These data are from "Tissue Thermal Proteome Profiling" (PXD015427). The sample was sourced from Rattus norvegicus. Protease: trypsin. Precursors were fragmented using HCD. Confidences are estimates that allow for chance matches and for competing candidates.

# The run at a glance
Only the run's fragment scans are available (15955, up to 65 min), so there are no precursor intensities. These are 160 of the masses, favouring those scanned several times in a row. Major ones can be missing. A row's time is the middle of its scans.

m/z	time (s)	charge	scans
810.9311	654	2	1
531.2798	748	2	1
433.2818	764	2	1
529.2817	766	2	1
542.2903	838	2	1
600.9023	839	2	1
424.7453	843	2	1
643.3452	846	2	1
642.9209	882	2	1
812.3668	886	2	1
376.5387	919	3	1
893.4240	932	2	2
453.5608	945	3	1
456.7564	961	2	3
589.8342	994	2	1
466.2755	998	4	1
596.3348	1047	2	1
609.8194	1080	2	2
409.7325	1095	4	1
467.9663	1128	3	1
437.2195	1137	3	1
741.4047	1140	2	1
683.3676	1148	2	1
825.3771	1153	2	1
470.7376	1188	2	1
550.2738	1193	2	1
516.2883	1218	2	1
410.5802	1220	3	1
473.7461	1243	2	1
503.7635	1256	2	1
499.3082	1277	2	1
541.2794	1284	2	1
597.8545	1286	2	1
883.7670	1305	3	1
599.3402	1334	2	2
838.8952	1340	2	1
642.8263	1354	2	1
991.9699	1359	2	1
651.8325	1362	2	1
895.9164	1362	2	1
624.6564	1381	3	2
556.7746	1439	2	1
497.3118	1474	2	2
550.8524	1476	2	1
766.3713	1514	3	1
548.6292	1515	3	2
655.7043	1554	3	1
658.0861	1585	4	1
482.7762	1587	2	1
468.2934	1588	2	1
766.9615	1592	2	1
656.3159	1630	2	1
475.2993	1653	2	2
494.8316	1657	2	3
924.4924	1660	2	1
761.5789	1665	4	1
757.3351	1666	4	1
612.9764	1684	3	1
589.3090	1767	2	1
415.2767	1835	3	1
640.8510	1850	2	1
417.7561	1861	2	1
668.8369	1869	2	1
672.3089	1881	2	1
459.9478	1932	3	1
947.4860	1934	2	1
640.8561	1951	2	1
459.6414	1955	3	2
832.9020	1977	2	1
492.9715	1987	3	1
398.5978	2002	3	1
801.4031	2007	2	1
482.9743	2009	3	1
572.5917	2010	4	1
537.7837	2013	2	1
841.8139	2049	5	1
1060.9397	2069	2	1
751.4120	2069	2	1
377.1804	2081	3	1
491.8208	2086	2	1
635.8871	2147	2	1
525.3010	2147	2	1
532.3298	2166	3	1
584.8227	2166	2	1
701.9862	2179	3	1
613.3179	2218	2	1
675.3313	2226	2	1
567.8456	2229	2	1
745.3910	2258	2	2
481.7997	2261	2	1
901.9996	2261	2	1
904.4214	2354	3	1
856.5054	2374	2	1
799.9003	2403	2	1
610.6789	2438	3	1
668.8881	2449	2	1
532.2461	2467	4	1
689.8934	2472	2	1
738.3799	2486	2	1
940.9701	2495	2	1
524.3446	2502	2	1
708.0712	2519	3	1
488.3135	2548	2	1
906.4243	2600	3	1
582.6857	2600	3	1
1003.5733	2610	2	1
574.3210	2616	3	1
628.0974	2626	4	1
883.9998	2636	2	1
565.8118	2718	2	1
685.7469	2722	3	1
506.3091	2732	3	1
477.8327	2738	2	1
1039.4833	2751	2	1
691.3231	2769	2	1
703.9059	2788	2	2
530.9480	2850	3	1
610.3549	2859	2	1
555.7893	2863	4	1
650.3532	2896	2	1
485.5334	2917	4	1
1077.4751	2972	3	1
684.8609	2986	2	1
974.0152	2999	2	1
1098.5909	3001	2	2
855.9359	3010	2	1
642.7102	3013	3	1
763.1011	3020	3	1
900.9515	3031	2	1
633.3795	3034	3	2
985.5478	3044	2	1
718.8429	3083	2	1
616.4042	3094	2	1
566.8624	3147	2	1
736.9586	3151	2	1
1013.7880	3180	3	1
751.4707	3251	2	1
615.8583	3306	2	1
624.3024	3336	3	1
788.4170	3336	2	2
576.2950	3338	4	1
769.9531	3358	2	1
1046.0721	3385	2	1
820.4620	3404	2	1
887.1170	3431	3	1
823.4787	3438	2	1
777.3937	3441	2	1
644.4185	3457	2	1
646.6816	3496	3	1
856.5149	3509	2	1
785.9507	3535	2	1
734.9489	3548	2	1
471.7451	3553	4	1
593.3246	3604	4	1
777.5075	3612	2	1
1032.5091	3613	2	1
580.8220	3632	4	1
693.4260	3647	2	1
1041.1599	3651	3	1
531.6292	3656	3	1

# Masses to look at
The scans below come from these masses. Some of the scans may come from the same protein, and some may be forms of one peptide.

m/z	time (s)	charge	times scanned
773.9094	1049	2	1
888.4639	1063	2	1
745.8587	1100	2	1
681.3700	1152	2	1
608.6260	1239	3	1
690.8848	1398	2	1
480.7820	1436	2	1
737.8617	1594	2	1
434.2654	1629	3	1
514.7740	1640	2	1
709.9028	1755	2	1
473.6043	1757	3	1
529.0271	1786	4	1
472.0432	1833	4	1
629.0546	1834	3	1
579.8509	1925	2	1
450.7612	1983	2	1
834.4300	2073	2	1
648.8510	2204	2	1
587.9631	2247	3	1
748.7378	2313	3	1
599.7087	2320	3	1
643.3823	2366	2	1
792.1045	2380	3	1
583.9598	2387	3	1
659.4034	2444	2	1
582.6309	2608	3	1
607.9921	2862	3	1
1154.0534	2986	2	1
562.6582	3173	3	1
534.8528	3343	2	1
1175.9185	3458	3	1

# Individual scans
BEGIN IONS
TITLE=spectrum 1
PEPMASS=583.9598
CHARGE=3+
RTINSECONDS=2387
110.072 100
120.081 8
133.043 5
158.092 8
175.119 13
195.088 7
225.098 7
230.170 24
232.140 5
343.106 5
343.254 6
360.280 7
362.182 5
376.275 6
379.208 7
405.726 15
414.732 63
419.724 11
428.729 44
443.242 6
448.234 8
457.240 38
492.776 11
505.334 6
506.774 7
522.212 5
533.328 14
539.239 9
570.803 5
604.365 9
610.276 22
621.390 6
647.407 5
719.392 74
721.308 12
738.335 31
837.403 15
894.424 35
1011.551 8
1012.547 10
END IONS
Fragment matches: y1 (175.12); y2 (232.14); y3 (379.21); y4 (539.24); y5 (610.28); y6 (738.34); y7 (837.40); y8 (894.42); b1 (343.25); b2 (533.33); b3 (604.37); b4 (719.39); b5(2+) (428.73); b6(2+) (457.24); b7 (1012.55); b7(2+) (506.77); b8(2+) (570.80); y1-17 (158.09); y3-17 (362.18); y4-17 (522.21); y6-17 (721.31); b5-18(2+) (419.72); b6-18(2+) (448.23); a2 (505.33); internal HG (195.09); imm(H) (110.07); imm(F) (120.08); imm(C(cam)) (133.04); whole tag (230.17)
Possible sequences:
  (+229.16)-LW(+3.99)ADHGVQAC(+57.02)FGR	90%
From: Guanine nucleotide-binding protein G(i) subunit alpha-2 (Gnai2, P04897)

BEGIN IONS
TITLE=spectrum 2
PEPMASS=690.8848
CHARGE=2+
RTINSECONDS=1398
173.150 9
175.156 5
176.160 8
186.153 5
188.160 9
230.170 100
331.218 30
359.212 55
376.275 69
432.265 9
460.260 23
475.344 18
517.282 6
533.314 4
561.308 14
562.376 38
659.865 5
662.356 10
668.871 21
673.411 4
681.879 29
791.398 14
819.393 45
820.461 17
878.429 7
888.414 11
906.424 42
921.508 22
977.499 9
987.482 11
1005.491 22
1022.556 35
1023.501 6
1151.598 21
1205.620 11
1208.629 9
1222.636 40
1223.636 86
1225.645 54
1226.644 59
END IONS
Fragment matches: y1 (376.28); y2 (475.34); y3 (562.38); y5 (820.46); y6 (921.51); y7 (1022.56); b1 (359.21); b2 (460.26); b3 (561.31); b5 (819.39); b6 (906.42); b7 (1005.49); y4-18 (673.41); b6-18 (888.41); b7-18 (987.48); a1 (331.22); a2 (432.27); a3 (533.31); a5 (791.40); a6 (878.43); a7 (977.50); prec-18(2+) (681.88); whole tag (230.17)
Possible sequences:
  (+229.16)-ETTEESVK(+229.16)	99%
From: Guanine deaminase (Gda, Q9WTT6)

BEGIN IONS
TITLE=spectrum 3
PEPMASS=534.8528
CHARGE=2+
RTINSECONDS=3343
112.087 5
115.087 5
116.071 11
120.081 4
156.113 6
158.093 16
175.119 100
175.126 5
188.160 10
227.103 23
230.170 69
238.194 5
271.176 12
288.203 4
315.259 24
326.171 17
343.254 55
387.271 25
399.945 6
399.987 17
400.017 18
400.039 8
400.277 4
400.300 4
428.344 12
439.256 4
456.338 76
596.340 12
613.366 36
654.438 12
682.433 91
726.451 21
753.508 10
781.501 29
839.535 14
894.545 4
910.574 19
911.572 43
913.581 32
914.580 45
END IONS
Fragment matches: y1 (175.12); y2 (288.20); y3 (387.27); y5 (613.37); y6 (726.45); b1 (343.25); b2 (456.34); b4 (682.43); b5 (781.50); y1-17 (158.09); y2-17 (271.18); y5-17 (596.34); a1 (315.26); a2 (428.34); a4 (654.44); a5 (753.51); internal PE (227.10); internal PEV (326.17); internal LPEV (439.26); imm(R-17) (112.09); whole tag (230.17)
Possible sequences:
  (+229.16)-LLPEVLR	70%
  anything else	30%
From: Solute carrier family 22 member 17 (Slc22a17, Q9P290), if the peptide is right

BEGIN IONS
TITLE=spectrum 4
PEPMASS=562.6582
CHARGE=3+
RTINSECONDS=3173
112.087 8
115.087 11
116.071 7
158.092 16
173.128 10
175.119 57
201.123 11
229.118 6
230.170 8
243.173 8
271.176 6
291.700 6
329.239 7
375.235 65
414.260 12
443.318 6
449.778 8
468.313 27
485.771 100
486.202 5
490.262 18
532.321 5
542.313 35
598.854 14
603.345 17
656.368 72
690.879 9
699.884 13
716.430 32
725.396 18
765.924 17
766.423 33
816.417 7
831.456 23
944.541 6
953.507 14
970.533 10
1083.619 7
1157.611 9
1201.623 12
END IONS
Fragment matches: y1 (175.12); y3 (375.24); y4 (490.26); y5 (603.35); y6 (716.43); y7 (831.46); y8 (944.54); y10 (1201.62); b1 (329.24); b2(2+) (243.17); b3(2+) (291.70); b6 (970.53); b6(2+) (485.77); b7 (1083.62); b7(2+) (542.31); b8(2+) (598.85); b9(2+) (656.37); b10(2+) (699.88); y1-17 (158.09); y2-17 (271.18); b2-17 (468.31); b4-17 (725.40); b6-17 (953.51); b10-18(2+) (690.88); internal SL-28 (173.13); internal SL (201.12); internal ID (229.12); internal PC(+57.02)ID (486.20); imm(R-17) (112.09); whole tag (230.17)
Possible sequences:
  (+229.16)-VRPC(+57.02)IDLIDSLR	99%
From: Interferon-induced GTP-binding protein Mx1 (Mx1, P18588) (or a close relative)

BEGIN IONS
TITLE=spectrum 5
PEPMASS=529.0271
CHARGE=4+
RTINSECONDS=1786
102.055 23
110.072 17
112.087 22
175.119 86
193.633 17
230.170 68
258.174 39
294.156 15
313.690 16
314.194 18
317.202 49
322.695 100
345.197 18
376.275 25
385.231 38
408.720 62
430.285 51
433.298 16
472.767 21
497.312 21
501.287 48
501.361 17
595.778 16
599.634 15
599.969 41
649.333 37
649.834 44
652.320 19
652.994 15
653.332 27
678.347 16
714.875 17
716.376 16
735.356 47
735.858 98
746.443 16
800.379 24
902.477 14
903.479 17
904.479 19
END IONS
Fragment matches: y1 (175.12); y4(2+) (258.17); y5(2+) (322.70); y7(2+) (408.72); y16(3+) (599.63); b1 (317.20); b3 (501.29); b10(2+) (649.33); b12(2+) (735.36); y2-17 (314.19); y3-17 (385.23); y5-18(2+) (313.69); imm(E) (102.06); imm(R-17) (112.09); whole tag (230.17); b10(2+) isotope (649.83)
Possible sequences:
  (+229.16)-SPSPGRLEEDGDELARR	90%
From: Oxygen-dependent coproporphyrinogen-III oxidase, mitochondrial (Cpox, Q3B7D0)

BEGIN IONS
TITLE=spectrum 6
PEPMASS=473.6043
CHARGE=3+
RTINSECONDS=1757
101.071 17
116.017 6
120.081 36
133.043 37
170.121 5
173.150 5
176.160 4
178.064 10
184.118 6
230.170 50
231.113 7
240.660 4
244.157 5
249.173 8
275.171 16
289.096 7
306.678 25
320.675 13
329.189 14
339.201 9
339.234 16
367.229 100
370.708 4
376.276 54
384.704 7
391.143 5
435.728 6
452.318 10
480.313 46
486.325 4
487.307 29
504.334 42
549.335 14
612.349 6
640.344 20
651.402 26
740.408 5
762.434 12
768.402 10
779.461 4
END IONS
Fragment matches: y1 (376.28); y2 (504.33); y3 (651.40); y4 (779.46); b1 (367.23); b1(2+) (184.12); b2 (480.31); b2(2+) (240.66); b3 (640.34); b3(2+) (320.68); b4 (768.40); b4(2+) (384.70); y2-18 (486.33); y2-17 (487.31); y2-17(2+) (244.16); y4-17 (762.43); a1 (339.23); a2 (452.32); a3 (612.35); a4 (740.41); internal C(+57.02)Q (289.10); imm(Q) (101.07); imm(F) (120.08); imm(C(cam)) (133.04); whole tag (230.17)
Possible sequences:
  (+229.16)-HIC(+57.02)QFQK(+229.16)	99%
From: Dipeptidyl peptidase 4 (Dpp4, P14740)

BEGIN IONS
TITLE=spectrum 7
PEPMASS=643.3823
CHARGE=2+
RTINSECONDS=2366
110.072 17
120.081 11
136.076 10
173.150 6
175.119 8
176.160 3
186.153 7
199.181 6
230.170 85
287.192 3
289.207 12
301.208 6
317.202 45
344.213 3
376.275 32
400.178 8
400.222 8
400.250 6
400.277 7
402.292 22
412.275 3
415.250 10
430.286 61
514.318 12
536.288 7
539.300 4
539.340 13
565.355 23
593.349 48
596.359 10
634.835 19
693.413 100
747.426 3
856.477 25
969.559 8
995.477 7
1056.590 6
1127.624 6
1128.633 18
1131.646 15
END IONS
Fragment matches: y1 (376.28); y2 (539.34); y3 (596.36); y4 (693.41); y5 (856.48); y6 (969.56); b1 (317.20); b2 (430.29); b3 (593.35); b5 (747.43); b2-18 (412.28); a1 (289.21); a2 (402.29); a3 (565.36); imm(Y) (136.08); whole tag (230.17)
Possible sequences:
  (+229.16)-SLYPGYK(+229.16)	99%
From: Guanine deaminase (Gda, Q9WTT6)

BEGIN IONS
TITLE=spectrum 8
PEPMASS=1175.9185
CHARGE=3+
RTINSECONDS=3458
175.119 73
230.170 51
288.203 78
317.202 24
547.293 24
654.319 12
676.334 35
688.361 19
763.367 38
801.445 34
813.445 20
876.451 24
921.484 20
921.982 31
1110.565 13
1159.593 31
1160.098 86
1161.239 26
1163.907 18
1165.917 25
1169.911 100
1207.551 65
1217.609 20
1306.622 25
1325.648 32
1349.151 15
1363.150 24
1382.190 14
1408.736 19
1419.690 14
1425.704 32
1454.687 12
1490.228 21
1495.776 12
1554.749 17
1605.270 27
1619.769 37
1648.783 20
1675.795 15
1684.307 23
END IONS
Fragment matches: y1 (175.12); y2 (288.20); y6 (688.36); y7 (801.45); y14(2+) (813.45); y16(2+) (921.48); y20(2+) (1159.59); b1 (317.20); b3 (547.29); b4 (676.33); b5 (763.37); b6 (876.45); b9 (1207.55); b10 (1306.62); b12 (1554.75); y12-17 (1408.74); y13-17 (1495.78); prec-17(3+) (1169.91); whole tag (230.17); y16(2+) isotope (921.98); y20(2+) isotope (1160.10)
Possible sequences:
  (+229.16)-STEESLSEDVFTESELSPIREELPSSELR as its M+1 isotope	99%
From: Oxidation resistance protein 1 (Oxr1, Q4V8B0)

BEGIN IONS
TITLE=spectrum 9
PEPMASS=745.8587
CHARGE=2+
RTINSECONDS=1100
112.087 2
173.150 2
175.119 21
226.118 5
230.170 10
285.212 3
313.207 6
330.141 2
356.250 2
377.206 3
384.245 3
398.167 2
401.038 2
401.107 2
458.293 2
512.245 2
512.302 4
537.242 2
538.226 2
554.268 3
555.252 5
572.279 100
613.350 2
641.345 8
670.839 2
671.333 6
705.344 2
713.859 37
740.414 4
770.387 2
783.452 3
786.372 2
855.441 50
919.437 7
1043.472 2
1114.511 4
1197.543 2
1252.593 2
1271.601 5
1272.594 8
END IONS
Fragment matches: y1 (175.12); y5 (572.28); y7 (786.37); y9 (1043.47); y10 (1114.51); b1 (377.21); b4 (705.34); b6 (919.44); y3-17 (330.14); y5-18 (554.27); y5-17 (555.25); b2-64 (384.25); b3-64 (512.30); b4-64 (641.35); b5-64 (740.41); b6-64 (855.44); b10-64 (1252.59); prec-64(2+) (713.86); internal PQ (226.12); internal DPQG (398.17); imm(R-17) (112.09); whole tag (230.17)
Possible sequences:
  (+229.16)-M(+15.99)AQEVDPQGDR	99%
From: Interferon-induced GTP-binding protein Mx1 (Mx1, P18588)

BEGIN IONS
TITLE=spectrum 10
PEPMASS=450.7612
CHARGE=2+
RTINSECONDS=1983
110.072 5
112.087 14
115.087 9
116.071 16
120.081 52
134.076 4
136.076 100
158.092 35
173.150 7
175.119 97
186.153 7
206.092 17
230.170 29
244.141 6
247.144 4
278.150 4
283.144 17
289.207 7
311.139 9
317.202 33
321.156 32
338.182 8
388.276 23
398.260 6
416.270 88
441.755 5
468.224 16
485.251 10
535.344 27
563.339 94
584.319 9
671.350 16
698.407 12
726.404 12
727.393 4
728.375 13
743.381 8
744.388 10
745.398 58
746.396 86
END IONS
Fragment matches: none
Possible sequences: unknown

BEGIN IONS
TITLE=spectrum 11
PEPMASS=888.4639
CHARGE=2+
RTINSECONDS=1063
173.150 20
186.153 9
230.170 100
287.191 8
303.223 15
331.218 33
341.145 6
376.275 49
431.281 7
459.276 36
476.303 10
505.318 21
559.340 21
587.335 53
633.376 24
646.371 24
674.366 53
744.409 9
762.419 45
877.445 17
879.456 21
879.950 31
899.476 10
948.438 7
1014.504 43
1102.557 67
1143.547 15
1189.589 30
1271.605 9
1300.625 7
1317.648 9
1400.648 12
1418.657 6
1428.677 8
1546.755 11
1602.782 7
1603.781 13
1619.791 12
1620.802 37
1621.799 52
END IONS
Fragment matches: y1 (376.28); y2 (505.32); y3 (633.38); y4 (762.42); y5 (877.45); y7 (1102.56); y8 (1189.59); y9 (1317.65); b1 (331.22); b2 (459.28); b3 (587.34); b4 (674.37); b6 (899.48); b7 (1014.50); b8 (1143.55); b9 (1271.61); b10 (1400.65); y4-18 (744.41); y9-17 (1300.63); y10-17 (1428.68); a1 (303.22); a2 (431.28); a3 (559.34); a4 (646.37); prec-18(2+) (879.46); prec-17(2+) (879.95); internal PQD (341.15); whole tag (230.17)
Possible sequences:
  (+229.16)-TQQSPQDEQEK(+229.16)	99%
From: Vacuolar protein sorting-associated protein 35 (Vps35, A0A8I6AI89)

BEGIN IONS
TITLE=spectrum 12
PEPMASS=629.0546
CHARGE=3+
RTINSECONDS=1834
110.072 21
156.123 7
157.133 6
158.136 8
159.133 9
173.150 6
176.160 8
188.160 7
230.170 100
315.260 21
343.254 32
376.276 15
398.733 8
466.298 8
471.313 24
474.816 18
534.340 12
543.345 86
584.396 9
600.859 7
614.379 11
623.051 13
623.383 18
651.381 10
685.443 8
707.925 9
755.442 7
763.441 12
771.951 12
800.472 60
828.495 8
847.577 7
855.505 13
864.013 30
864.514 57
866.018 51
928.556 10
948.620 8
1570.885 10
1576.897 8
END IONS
Fragment matches: y1 (376.28); y3 (847.58); y4 (948.62); y4(2+) (474.82); y5(2+) (543.35); y6(2+) (600.86); y7(2+) (651.38); y8(2+) (707.93); y9(2+) (771.95); b1 (343.25); b2 (471.31); b3 (584.40); b4 (685.44); b5 (800.47); b9(2+) (755.44); y4-17(2+) (466.30); y5-18(2+) (534.34); y9-17(2+) (763.44); a1 (315.26); prec-18(3+) (623.05); prec-17(3+) (623.38); imm(H) (110.07); whole tag (230.17)
Possible sequences:
  (+229.16)-IQLTDHTNK(+229.16)K(+229.16)	99%
From: Dipeptidyl peptidase 4 (Dpp4, P14740)

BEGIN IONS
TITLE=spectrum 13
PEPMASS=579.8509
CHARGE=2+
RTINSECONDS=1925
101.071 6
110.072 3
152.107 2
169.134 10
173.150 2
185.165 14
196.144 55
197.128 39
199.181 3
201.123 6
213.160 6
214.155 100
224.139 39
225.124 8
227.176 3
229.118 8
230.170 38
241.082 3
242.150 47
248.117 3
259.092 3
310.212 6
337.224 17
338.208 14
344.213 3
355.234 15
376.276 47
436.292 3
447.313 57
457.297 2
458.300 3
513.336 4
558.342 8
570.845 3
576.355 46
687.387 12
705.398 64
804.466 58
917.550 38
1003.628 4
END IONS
Fragment matches: y1 (376.28); y2 (447.31); y3 (576.36); y4 (705.40); y5 (804.47); y6 (917.55); b2 (242.15); b3 (355.23); y3-18 (558.34); y4-18 (687.39); b2-18 (224.14); b2-17 (225.12); b3-18 (337.22); b3-17 (338.21); b4-18 (436.29); a1 (101.07); a2 (214.16); prec-18(2+) (570.85); internal IV-28 (185.17); internal II-28 (199.18); internal VE-28 (201.12); internal IV (213.16); internal II (227.18); internal VE (229.12); internal EE-18 (241.08); internal EE (259.09); whole tag (230.17)
Possible sequences:
  QIIVEEAK(+229.16)	99%
From: Cofilin 2, muscle (Predicted), isoform CRA_b (Cfl2, A6HBL2)

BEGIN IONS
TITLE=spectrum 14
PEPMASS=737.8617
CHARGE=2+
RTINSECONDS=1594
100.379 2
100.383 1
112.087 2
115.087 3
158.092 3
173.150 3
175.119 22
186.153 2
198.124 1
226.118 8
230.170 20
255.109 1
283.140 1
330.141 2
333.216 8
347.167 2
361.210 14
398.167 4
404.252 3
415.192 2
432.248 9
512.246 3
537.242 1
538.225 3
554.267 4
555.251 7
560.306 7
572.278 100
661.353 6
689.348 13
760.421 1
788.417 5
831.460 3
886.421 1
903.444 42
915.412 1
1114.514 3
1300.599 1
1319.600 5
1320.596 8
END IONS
Against scan 9, this peptide measures about 15.99 Da lighter. The peaks in common include scan 9's y1, y5 and y10. Moved by the same mass: that scan's b1 to 361.21, b4 to 689.35, b6 to 903.44.
Fragment matches: y1 (175.12); y3 (347.17); y5 (572.28); y8 (915.41); y10 (1114.51); b1 (361.21); b2 (432.25); b3 (560.31); b4 (689.35); b5 (788.42); b6 (903.44); b10 (1300.60); y1-17 (158.09); y3-17 (330.14); y5-18 (554.27); y5-17 (555.25); b6-17 (886.42); a1 (333.22); a2 (404.25); a4 (661.35); a5 (760.42); internal PQ-28 (198.12); internal PQ (226.12); internal PQG (283.14); internal DPQG (398.17); imm(R-17) (112.09); whole tag (230.17)
Possible sequences:
  (+229.16)-MAQEVDPQGDR	99%
From: Interferon-induced GTP-binding protein Mx1 (Mx1, P18588)

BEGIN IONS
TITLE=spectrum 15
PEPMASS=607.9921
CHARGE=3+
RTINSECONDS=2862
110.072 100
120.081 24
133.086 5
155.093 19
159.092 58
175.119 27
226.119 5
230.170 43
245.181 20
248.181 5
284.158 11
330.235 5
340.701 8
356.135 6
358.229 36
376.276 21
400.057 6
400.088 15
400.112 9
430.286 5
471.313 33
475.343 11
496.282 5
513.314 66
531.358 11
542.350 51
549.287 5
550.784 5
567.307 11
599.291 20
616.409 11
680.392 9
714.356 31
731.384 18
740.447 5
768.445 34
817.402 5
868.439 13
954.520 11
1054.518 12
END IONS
Fragment matches: y1 (175.12); y4 (513.31); y5 (731.38); y6 (868.44); y7 (1054.52); b1 (358.23); b2 (471.31); b3 (542.35); b5 (768.45); b6 (954.52); y5-17 (714.36); a1 (330.24); a5 (740.45); internal PQ (226.12); internal HW(+31.99) (356.14); imm(H) (110.07); imm(W) (159.09); whole tag (230.17)
Possible sequences:
  (+229.16)-QIAPEWHW(+31.99)PQLR	90%
From: Diphosphomevalonate decarboxylase (Mvd, Q62967)

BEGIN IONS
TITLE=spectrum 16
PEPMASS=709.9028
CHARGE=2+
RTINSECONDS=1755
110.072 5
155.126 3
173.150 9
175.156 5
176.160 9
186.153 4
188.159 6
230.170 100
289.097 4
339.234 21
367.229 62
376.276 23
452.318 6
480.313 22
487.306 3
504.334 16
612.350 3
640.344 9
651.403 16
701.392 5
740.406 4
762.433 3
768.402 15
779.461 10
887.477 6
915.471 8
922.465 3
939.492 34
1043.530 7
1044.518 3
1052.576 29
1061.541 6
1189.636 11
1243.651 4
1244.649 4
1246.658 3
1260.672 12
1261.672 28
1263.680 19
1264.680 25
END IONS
Same neutral mass as scan 6, at another charge and at about the same time. Recurring here: that scan's b1, b2, b3, b4, y1, y2, y3 and y4.
Fragment matches: y1 (376.28); y2 (504.33); y3 (651.40); y4 (779.46); y5 (939.49); y6 (1052.58); b1 (367.23); b2 (480.31); b3 (640.34); b4 (768.40); b5 (915.47); b6 (1043.53); y2-17 (487.31); y4-17 (762.43); y5-17 (922.47); a1 (339.23); a2 (452.32); a3 (612.35); a4 (740.41); a5 (887.48); prec-17(2+) (701.39); internal C(+57.02)Q (289.10); imm(H) (110.07); whole tag (230.17)
Possible sequences:
  (+229.16)-HIC(+57.02)QFQK(+229.16)	99%
From: Dipeptidyl peptidase 4 (Dpp4, P14740)

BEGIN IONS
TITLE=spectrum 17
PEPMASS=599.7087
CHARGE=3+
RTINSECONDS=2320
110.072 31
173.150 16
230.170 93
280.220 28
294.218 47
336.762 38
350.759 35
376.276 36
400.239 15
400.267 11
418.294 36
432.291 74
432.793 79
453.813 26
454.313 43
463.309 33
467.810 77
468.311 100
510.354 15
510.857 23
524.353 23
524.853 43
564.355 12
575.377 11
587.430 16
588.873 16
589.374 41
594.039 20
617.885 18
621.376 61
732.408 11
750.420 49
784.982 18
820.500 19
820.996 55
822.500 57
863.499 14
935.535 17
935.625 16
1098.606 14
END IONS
Fragment matches: y1 (376.28); y2 (463.31); y3 (564.36); y4 (621.38); y5 (750.42); y6 (863.50); b1 (587.43); b1(2+) (294.22); b2(2+) (350.76); b3(2+) (432.29); b4(2+) (467.81); b5(2+) (524.35); b6(2+) (588.87); y5-18 (732.41); whole tag (230.17); b3(2+) isotope (432.79)
Possible sequences:
  (+229.16)-K(+229.16)IYAIEGTSK(+229.16)	99%
From: Integrin subunit alpha L (Itgal, F1LP44)

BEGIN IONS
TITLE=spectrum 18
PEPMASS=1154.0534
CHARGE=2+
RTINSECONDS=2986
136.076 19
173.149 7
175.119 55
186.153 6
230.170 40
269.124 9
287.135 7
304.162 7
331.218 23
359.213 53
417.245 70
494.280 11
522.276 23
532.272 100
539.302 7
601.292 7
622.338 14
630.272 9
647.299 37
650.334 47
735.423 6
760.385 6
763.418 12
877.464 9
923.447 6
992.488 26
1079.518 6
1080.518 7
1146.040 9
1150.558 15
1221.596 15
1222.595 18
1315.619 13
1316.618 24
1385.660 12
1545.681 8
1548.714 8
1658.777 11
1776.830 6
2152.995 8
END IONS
Fragment matches: y1 (175.12); y2 (304.16); y3 (417.25); y4 (532.27); y5 (647.30); y6 (760.39); y7 (923.45); y11 (1315.62); b1 (359.21); b2 (522.28); b3 (650.33); b4 (763.42); b5 (877.46); b6 (992.49); b7 (1079.52); b8 (1150.56); b9 (1221.60); y2-17 (287.14); y5-17 (630.27); a1 (331.22); a2 (494.28); a3 (622.34); a4 (735.42); imm(Y) (136.08); whole tag (230.17); b7 isotope (1080.52); b9 isotope (1222.60)
Possible sequences:
  (+229.16)-EYQLNDSAAYYLN(+0.98)DLER	99%
From: Guanine nucleotide-binding protein G(i) subunit alpha-2 (Gnai2, P04897)

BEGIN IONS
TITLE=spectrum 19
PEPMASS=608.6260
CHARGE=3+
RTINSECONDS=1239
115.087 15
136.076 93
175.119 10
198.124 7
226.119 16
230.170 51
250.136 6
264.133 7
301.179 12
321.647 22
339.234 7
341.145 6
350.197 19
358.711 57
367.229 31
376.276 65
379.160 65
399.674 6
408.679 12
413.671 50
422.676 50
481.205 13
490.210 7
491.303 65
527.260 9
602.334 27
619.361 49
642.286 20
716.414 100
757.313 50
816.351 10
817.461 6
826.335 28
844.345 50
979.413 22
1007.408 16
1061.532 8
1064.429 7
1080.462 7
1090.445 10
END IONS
Fragment matches: y1 (376.28); y2 (491.30); y3 (619.36); y4 (716.41); y4(2+) (358.71); y5 (817.46); b1 (367.23); b2 (527.26); b2(2+) (264.13); b3 (642.29); b3(2+) (321.65); b4 (757.31); b4(2+) (379.16); b5 (844.35); b5(2+) (422.68); b6 (1007.41); y3-17 (602.33); y3-18(2+) (301.18); y4-17(2+) (350.20); b5-18 (826.34); b5-18(2+) (413.67); b7-18 (1090.45); a1 (339.23); a5 (816.35); a6 (979.41); internal PQ-28 (198.12); internal PQ (226.12); internal PQD (341.15); imm(Y) (136.08); whole tag (230.17)
Possible sequences:
  (+229.16)-HC(+57.02)DDSYTPQDK(+229.16)	99%
From: Oxygen-dependent coproporphyrinogen-III oxidase, mitochondrial (Cpox, Q3B7D0)

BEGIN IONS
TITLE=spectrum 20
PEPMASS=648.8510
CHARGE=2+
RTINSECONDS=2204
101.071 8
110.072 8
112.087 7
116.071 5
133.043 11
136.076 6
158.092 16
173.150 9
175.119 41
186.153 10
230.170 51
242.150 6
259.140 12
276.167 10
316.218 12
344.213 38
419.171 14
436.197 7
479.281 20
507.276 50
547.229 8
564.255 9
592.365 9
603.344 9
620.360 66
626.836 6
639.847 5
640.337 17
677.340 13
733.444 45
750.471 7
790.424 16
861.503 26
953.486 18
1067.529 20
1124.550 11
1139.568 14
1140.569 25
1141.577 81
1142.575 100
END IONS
Fragment matches: y1 (175.12); y2 (276.17); y3 (436.20); y4 (564.26); y5 (677.34); y6 (790.42); y7 (953.49); b1 (344.21); b2 (507.28); b3 (620.36); b4 (733.44); b5 (861.50); y1-17 (158.09); y2-17 (259.14); y3-17 (419.17); y4-17 (547.23); a1 (316.22); a2 (479.28); a3 (592.37); prec-18(2+) (639.85); prec-17(2+) (640.34); internal LQ (242.15); imm(Q) (101.07); imm(R-17) (112.09); imm(C(cam)) (133.04); imm(Y) (136.08); whole tag (230.17)
Possible sequences:
  (+229.16)-NYLLQC(+57.02)TR	99%
From: Vacuolar protein sorting-associated protein 35 (Vps35, A0A8I6AI89)

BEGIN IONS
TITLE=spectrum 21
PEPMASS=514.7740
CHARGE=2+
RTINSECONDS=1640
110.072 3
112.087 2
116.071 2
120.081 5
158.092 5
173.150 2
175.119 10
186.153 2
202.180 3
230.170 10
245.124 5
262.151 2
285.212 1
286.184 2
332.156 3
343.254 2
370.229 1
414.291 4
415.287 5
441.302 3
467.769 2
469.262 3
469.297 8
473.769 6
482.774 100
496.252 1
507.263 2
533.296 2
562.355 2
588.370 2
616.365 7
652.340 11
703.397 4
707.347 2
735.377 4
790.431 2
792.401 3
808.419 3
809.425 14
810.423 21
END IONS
Fragment matches: y1 (175.12); y2 (262.15); y4 (496.25); y6 (652.34); b3 (533.30); y1-17 (158.09); y2-17 (245.12); y3-17 (332.16); b2-64 (370.23); b3-64 (469.30); b4-64 (616.37); b5-64 (703.40); b6-64 (790.43); prec-64(2+) (482.77); imm(R-17) (112.09); imm(F) (120.08); whole tag (230.17)
Possible sequences:
  (+229.16)-M(+15.99)GVFSSR	99%
From: Dolichyl-phosphate beta-glucosyltransferase (Alg5, A6JVD5)

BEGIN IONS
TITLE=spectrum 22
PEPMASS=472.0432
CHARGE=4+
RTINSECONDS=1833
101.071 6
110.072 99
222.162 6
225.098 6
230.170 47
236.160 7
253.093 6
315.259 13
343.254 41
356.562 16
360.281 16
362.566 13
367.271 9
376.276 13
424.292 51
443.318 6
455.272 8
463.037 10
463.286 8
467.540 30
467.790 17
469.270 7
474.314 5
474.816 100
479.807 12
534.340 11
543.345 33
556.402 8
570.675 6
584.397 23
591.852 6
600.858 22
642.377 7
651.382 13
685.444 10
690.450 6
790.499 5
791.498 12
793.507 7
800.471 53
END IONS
Same neutral mass as scan 12, at another charge and at about the same time. The peaks in common include scan 12's b3, b4, b5, y1, y4(2+), y5(2+), y6(2+) and y7(2+).
Fragment matches: y1 (376.28); y2(2+) (367.27); y3(2+) (424.29); y4(2+) (474.82); y5(2+) (543.35); y5(3+) (362.57); y6(2+) (600.86); y7(2+) (651.38); b1 (343.25); b3 (584.40); b4 (685.44); b5 (800.47); b6(2+) (469.27); y5-18(2+) (534.34); y6-18(2+) (591.85); y7-18(2+) (642.38); a1 (315.26); a2 (443.32); a3 (556.40); prec-18(4+) (467.54); prec-17(4+) (467.79); internal DH-28 (225.10); internal DH (253.09); imm(Q) (101.07); imm(H) (110.07); whole tag (230.17)
Possible sequences:
  (+229.16)-IQLTDHTNK(+229.16)K(+229.16)	99%
From: Dipeptidyl peptidase 4 (Dpp4, P14740)

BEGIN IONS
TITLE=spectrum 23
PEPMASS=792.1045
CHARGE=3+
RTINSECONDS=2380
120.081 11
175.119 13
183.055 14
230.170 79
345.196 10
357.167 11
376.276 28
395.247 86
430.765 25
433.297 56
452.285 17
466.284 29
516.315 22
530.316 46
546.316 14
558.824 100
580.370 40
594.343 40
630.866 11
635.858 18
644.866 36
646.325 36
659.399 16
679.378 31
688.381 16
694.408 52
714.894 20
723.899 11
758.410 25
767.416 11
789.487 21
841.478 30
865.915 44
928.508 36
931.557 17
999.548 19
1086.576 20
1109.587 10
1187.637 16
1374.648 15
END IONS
Fragment matches: y1 (376.28); y2 (433.30); y3 (580.37); y4 (694.41); y5 (841.48); y6 (928.51); y7 (999.55); y8 (1086.58); b3 (789.49); b3(2+) (395.25); b4(2+) (430.77); b5 (931.56); b5(2+) (466.28); b6(2+) (530.32); b7(2+) (558.82); b8(2+) (594.34); b9(2+) (644.87); b10(2+) (688.38); b11(2+) (723.90); b12(2+) (767.42); b9-18(2+) (635.86); b10-18(2+) (679.38); b11-18(2+) (714.89); b12-18(2+) (758.41); imm(F) (120.08); whole tag (230.17)
Possible sequences:
  (+229.16)-K(+229.16)SDAAQGATSASFNFGK(+229.16)	99%
From: Nuclear pore complex protein Nup50 (Nup50, O08587)

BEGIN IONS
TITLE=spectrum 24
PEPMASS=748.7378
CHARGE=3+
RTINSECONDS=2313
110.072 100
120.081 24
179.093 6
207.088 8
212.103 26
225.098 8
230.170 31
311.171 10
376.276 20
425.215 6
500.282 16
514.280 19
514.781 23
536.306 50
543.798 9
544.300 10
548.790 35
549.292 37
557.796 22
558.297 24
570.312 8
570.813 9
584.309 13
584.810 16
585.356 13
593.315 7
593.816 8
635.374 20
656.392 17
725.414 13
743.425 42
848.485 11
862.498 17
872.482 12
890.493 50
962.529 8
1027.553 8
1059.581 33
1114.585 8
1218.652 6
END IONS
Fragment matches: y1 (376.28); y2 (536.31); y3 (635.37); y5 (848.49); y6 (962.53); y7 (1059.58); b3 (585.36); b4 (656.39); b5 (743.43); b6 (890.49); b7 (1027.55); b7(2+) (514.28); b8 (1114.59); b8(2+) (557.80); b9(2+) (593.32); b5-18 (725.41); b6-18 (872.48); b8-18(2+) (548.79); b9-18(2+) (584.31); a6 (862.50); internal HS-18 (207.09); internal PN (212.10); internal HS (225.10); internal PNV (311.17); internal PNVN (425.22); imm(H) (110.07); imm(F) (120.08); whole tag (230.17); b7(2+) isotope (514.78); b8-18(2+) isotope (549.29); b8(2+) isotope (558.30); b9-18(2+) isotope (584.81); b9(2+) isotope (593.82)
Possible sequences:
  (+229.16)-LNQASFHSAPNVNVC(+57.02)K(+229.16)	99%
From: Synaptophysin-like 1 (Sypl1, A0A8I6A9F2)

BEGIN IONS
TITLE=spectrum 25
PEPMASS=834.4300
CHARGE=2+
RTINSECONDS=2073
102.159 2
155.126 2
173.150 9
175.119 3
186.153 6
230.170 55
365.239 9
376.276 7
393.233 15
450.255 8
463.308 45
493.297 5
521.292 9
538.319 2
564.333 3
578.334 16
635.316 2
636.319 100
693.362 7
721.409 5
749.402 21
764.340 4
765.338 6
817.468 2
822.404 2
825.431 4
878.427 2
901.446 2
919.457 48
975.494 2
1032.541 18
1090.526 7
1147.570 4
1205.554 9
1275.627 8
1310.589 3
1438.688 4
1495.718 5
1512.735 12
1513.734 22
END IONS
Fragment matches: y1 (376.28); y2 (463.31); y3 (578.33); y4 (693.36); y5 (822.40); y6 (919.46); y7 (1032.54); y8 (1147.57); y10 (1275.63); b1 (393.23); b2 (450.26); b3 (521.29); b4 (636.32); b5 (749.40); b7 (975.49); b8 (1090.53); b9 (1205.55); y6-18 (901.45); a1 (365.24); a3 (493.30); a5 (721.41); prec-18(2+) (825.43); whole tag (230.17)
Possible sequences:
  (+229.16)-YGADIPEDDSK(+229.16)	99%
From: Interferon-induced GTP-binding protein Mx1 (Mx1, P18588)

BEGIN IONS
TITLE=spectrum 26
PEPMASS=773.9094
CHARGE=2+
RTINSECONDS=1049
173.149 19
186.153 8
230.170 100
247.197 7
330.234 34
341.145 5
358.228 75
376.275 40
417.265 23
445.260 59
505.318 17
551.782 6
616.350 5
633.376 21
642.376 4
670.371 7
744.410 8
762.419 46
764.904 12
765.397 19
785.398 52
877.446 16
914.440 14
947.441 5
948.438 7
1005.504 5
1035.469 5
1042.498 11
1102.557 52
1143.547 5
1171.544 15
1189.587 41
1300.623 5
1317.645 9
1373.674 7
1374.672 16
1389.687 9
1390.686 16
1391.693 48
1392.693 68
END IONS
Compared with scan 11, this peptide measures about 229.11 Da lighter. The peaks in common include scan 11's y1, y2, y3, y4, y5, y7 and y8. Shifted by that mass: that scan's b3 to 358.23 (b1 here), b4 to 445.26 (b2 here), b6 to 670.37 (b4 here), b7 to 785.40 (b5 here), b8 to 914.44 (b6 here).
Fragment matches: y1 (376.28); y2 (505.32); y3 (633.38); y4 (762.42); y5 (877.45); y6 (1005.50); y7 (1102.56); y7(2+) (551.78); y8 (1189.59); b1 (358.23); b2 (445.26); b4 (670.37); b5 (785.40); b6 (914.44); b7 (1042.50); b8 (1171.54); y3-17 (616.35); y4-18 (744.41); a1 (330.23); a2 (417.27); a4 (642.38); a8 (1143.55); prec-18(2+) (764.90); prec-17(2+) (765.40); internal PQD (341.15); whole tag (230.17)
Possible sequences:
  (+229.16)-QSPQDEQEK(+229.16)	99%
From: Vacuolar protein sorting-associated protein 35 (Vps35, A0A8I6AI89)

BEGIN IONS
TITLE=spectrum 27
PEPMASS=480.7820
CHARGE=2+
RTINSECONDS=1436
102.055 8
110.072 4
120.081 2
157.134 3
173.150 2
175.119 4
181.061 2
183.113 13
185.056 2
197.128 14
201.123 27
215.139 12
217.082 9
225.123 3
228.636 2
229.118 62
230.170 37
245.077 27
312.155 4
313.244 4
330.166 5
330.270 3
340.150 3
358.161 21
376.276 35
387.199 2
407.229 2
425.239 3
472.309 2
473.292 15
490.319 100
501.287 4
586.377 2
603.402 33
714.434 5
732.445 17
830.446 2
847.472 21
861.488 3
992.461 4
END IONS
Fragment matches: y1 (376.28); y3 (490.32); y4 (603.40); b3 (358.16); y3-18 (472.31); y3-17 (473.29); y4-17 (586.38); b2-18 (225.12); b3-18 (340.15); a2 (215.14); a3 (330.17); internal DL-28 (201.12); internal DL (229.12); whole tag (230.17)
Possible sequences:
  (+42.01)-LSDLGGK(+229.16)	85%
  anything else	15%
From: RCG44871 (rCG_44871, A6I4S2)

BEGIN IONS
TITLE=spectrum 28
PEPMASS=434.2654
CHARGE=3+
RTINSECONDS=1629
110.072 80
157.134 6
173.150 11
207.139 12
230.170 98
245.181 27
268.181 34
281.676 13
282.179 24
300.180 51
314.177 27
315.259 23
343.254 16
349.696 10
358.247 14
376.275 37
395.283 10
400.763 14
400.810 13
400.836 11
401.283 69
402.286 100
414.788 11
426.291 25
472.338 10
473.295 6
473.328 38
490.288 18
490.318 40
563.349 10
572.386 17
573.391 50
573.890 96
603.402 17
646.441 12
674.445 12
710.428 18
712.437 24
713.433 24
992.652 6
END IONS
Fragment matches: y1 (376.28); y2 (490.32); y3 (603.40); y4 (674.45); b1 (343.25); b2 (490.29); b3(2+) (314.18); b4(2+) (349.70); y2-17 (473.30); b2-64 (426.29); b3-64 (563.35); a1 (315.26); imm(H) (110.07); whole tag (230.17)
Possible sequences:
  (+229.16)-IM(+15.99)HAINK(+229.16)	99%
From: Dipeptidyl peptidase 4 (Dpp4, P14740)

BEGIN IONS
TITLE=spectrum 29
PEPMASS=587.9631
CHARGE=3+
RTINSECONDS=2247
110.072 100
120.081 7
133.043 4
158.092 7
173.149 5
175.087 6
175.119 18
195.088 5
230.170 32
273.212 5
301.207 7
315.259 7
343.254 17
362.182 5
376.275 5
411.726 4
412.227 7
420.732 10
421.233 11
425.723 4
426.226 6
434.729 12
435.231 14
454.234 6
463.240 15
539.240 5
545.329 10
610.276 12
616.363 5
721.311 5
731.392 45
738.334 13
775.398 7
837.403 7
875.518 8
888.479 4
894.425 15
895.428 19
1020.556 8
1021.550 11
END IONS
Against scan 1, the neutral mass is about 12.01 Da heavier. Shared peaks include that scan's b1, y1, y4, y5, y6, y7 and y8. Shifted by that mass, divided by the ion's charge: scan 1's b2 to 545.33, b3 to 616.36, b4 to 731.39, b5(2+) to 434.73, b6(2+) to 463.24.
Fragment matches: y1 (175.12); y4 (539.24); y5 (610.28); y6 (738.33); y7 (837.40); y8 (894.43); b1 (343.25); b2 (545.33); b3 (616.36); b4 (731.39); b5(2+) (434.73); b6(2+) (463.24); y1-17 (158.09); y3-17 (362.18); y6-17 (721.31); b5-18(2+) (425.72); b6-18(2+) (454.23); a1 (315.26); internal HG (195.09); imm(H) (110.07); imm(F) (120.08); imm(C(cam)) (133.04); whole tag (230.17); b5(2+) isotope (435.23)
Possible sequences:
  (+229.16)-LW(+15.99)ADHGVQAC(+57.02)FGR	90%
From: Guanine nucleotide-binding protein G(i) subunit alpha-2 (Gnai2, P04897)

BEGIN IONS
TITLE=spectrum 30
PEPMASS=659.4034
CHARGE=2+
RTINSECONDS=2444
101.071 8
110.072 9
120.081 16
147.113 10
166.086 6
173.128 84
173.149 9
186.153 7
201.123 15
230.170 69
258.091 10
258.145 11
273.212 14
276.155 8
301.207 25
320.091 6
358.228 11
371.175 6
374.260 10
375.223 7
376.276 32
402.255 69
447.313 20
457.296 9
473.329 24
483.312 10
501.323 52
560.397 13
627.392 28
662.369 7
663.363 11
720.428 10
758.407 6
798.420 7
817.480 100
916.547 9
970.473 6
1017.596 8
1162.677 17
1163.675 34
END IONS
Fragment matches: y1 (376.28); y2 (447.31); y3 (560.40); y4 (720.43); y5 (817.48); y6 (916.55); y7 (1017.60); b1 (301.21); b2 (402.26); b3 (501.32); b5 (758.41); b3-18 (483.31); a1 (273.21); a2 (374.26); a3 (473.33); internal TV-28 (173.13); internal TV (201.12); internal PC(+57.02) (258.09); internal PC(+57.02)L (371.18); whole tag (230.17)
Possible sequences:
  (+229.16)-ATVPC(+57.02)LAK(+229.16)	99%
From: Interferon-induced GTP-binding protein Mx1 (Mx1, P18588)

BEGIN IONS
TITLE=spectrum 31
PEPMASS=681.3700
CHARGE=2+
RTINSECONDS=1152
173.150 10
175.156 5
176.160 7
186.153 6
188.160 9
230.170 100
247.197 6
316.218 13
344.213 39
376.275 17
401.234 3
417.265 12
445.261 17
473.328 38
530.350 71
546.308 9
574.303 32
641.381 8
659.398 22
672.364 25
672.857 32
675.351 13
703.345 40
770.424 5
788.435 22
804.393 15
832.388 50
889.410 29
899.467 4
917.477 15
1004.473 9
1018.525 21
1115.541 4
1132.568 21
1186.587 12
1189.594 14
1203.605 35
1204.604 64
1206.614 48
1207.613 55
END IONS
Fragment matches: y1 (376.28); y2 (473.33); y3 (530.35); y4 (659.40); y5 (788.44); y6 (917.48); y7 (1018.53); b1 (344.21); b2 (445.26); b3 (574.30); b4 (703.35); b5 (832.39); b6 (889.41); y4-18 (641.38); y5-18 (770.42); y6-18 (899.47); a1 (316.22); a2 (417.27); a3 (546.31); a4 (675.35); a5 (804.39); prec-18(2+) (672.36); prec-17(2+) (672.86); whole tag (230.17)
Possible sequences:
  (+229.16)-NTEEEGPK(+229.16)	99%
From: Mitochondrial fission regulator 2 (Bclaf1, A0A0G2K1G0)

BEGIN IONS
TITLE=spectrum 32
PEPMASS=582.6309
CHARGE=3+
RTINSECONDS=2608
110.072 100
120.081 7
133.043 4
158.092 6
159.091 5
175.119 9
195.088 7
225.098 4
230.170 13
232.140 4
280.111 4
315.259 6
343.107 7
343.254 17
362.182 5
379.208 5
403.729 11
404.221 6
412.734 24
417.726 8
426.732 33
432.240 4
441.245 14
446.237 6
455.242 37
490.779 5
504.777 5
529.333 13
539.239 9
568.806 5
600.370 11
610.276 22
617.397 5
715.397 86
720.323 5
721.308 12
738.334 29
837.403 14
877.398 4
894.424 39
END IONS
Against scan 1, this peptide measures about 3.99 Da lighter. Recurring here: that scan's y1, y2, y3, y4, y5, y6, y7 and y8. Shifted by that mass, divided by the ion's charge: that scan's b2 to 529.33, b3 to 600.37, b4 to 715.40, b5(2+) to 426.73, b6(2+) to 455.24.
Fragment matches: y1 (175.12); y2 (232.14); y3 (379.21); y4 (539.24); y5 (610.28); y6 (738.33); y7 (837.40); y8 (894.42); b1 (343.25); b2 (529.33); b3 (600.37); b4 (715.40); b5(2+) (426.73); b6(2+) (455.24); b7(2+) (504.78); b8(2+) (568.81); y1-17 (158.09); y3-17 (362.18); y6-17 (721.31); y8-17 (877.40); b5-18(2+) (417.73); b6-18(2+) (446.24); a1 (315.26); internal HG (195.09); imm(H) (110.07); imm(F) (120.08); imm(C(cam)) (133.04); imm(W) (159.09); whole tag (230.17)
Possible sequences:
  (+229.16)-LWADHGVQAC(+57.02)FGR	99%
From: Guanine nucleotide-binding protein G(i) subunit alpha-2 (Gnai2, P04897)

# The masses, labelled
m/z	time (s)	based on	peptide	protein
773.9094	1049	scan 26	(+229.16)-QSPQDEQEK(+229.16)	Vps35
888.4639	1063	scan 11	(+229.16)-TQQSPQDEQEK(+229.16)	Vps35
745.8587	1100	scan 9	(+229.16)-M(+15.99)AQEVDPQGDR	Mx1
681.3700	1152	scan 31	(+229.16)-NTEEEGPK(+229.16)	Bclaf1
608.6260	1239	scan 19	(+229.16)-HC(+57.02)DDSYTPQDK(+229.16)	Cpox
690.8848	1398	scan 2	(+229.16)-ETTEESVK(+229.16)	Gda
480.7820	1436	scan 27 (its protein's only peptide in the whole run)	(+42.01)-LSDLGGK(+229.16)	RCG44871 (A6I4S2) (rests on one peptide)
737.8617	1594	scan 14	(+229.16)-MAQEVDPQGDR	Mx1
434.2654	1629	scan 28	(+229.16)-IM(+15.99)HAINK(+229.16)	Dpp4
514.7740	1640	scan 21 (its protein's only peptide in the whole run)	(+229.16)-M(+15.99)GVFSSR	Alg5 (rests on one peptide)
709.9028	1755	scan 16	(+229.16)-HIC(+57.02)QFQK(+229.16)	Dpp4
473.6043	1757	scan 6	(+229.16)-HIC(+57.02)QFQK(+229.16)	Dpp4
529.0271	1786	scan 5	(+229.16)-SPSPGRLEEDGDELARR	Cpox
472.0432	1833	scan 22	(+229.16)-IQLTDHTNK(+229.16)K(+229.16)	Dpp4
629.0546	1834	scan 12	(+229.16)-IQLTDHTNK(+229.16)K(+229.16)	Dpp4
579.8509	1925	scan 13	QIIVEEAK(+229.16)	Cfl2
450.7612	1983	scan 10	unknown	-
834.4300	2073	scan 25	(+229.16)-YGADIPEDDSK(+229.16)	Mx1
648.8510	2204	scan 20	(+229.16)-NYLLQC(+57.02)TR	Vps35
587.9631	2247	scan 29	(+229.16)-LW(+15.99)ADHGVQAC(+57.02)FGR	Gnai2
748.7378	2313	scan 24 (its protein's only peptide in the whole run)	(+229.16)-LNQASFHSAPNVNVC(+57.02)K(+229.16)	Sypl1 (rests on one peptide)
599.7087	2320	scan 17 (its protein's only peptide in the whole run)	(+229.16)-K(+229.16)IYAIEGTSK(+229.16)	Itgal (rests on one peptide)
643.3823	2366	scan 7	(+229.16)-SLYPGYK(+229.16)	Gda
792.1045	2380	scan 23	(+229.16)-K(+229.16)SDAAQGATSASFNFGK(+229.16)	Nup50
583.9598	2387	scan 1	(+229.16)-LW(+3.99)ADHGVQAC(+57.02)FGR	Gnai2
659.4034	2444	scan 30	(+229.16)-ATVPC(+57.02)LAK(+229.16)	Mx1
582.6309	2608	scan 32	(+229.16)-LWADHGVQAC(+57.02)FGR	Gnai2
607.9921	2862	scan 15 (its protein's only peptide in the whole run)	(+229.16)-QIAPEWHW(+31.99)PQLR	Mvd (rests on one peptide)
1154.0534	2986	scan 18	(+229.16)-EYQLNDSAAYYLN(+0.98)DLER	Gnai2
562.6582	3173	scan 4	(+229.16)-VRPC(+57.02)IDLIDSLR	Mx1 (or a close relative)
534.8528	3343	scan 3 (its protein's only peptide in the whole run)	(+229.16)-LLPEVLR (uncertain)	Slc22a17, if the peptide is right (rests on one peptide)
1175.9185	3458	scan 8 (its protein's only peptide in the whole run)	(+229.16)-STEESLSEDVFTESELSPIREELPSSELR as its M+1 isotope	Oxr1 (rests on one peptide)

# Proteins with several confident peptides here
- Scans 1, 18, 29 and 32: 2 peptides of Guanine nucleotide-binding protein G(i) subunit alpha-2 (Gnai2, P04897). These scans cover residues 131-143 and 146-162 of its 355 residues.
- Scans 2 and 7: 2 peptides of Guanine deaminase (Gda, Q9WTT6). These scans cover residues 182-189 and 253-259 of its 454 residues.
- Scans 4, 9, 14, 25 and 30: 4 peptides of Interferon-induced GTP-binding protein Mx1 (Mx1, P18588). These scans cover residues 40-51, 222-232, 309-316 and 351-361 of its 652 residues. 1 of the peptides could also come from a close relative.
- Scans 5 and 19: 2 peptides of Oxygen-dependent coproporphyrinogen-III oxidase, mitochondrial (Cpox, Q3B7D0). These scans cover residues 99-115 and 361-371 of its 443 residues.
- Scans 6, 12, 16, 22 and 28: 3 peptides of Dipeptidyl peptidase 4 (Dpp4, P14740). These scans cover residues 381-387, 435-444 and 591-597 of its 767 residues.
- Scans 11, 20 and 26: 3 peptides of Vacuolar protein sorting-associated protein 35 (Vps35, A0A8I6AI89). These scans cover residues 4-14 and 151-158 of its 796 residues.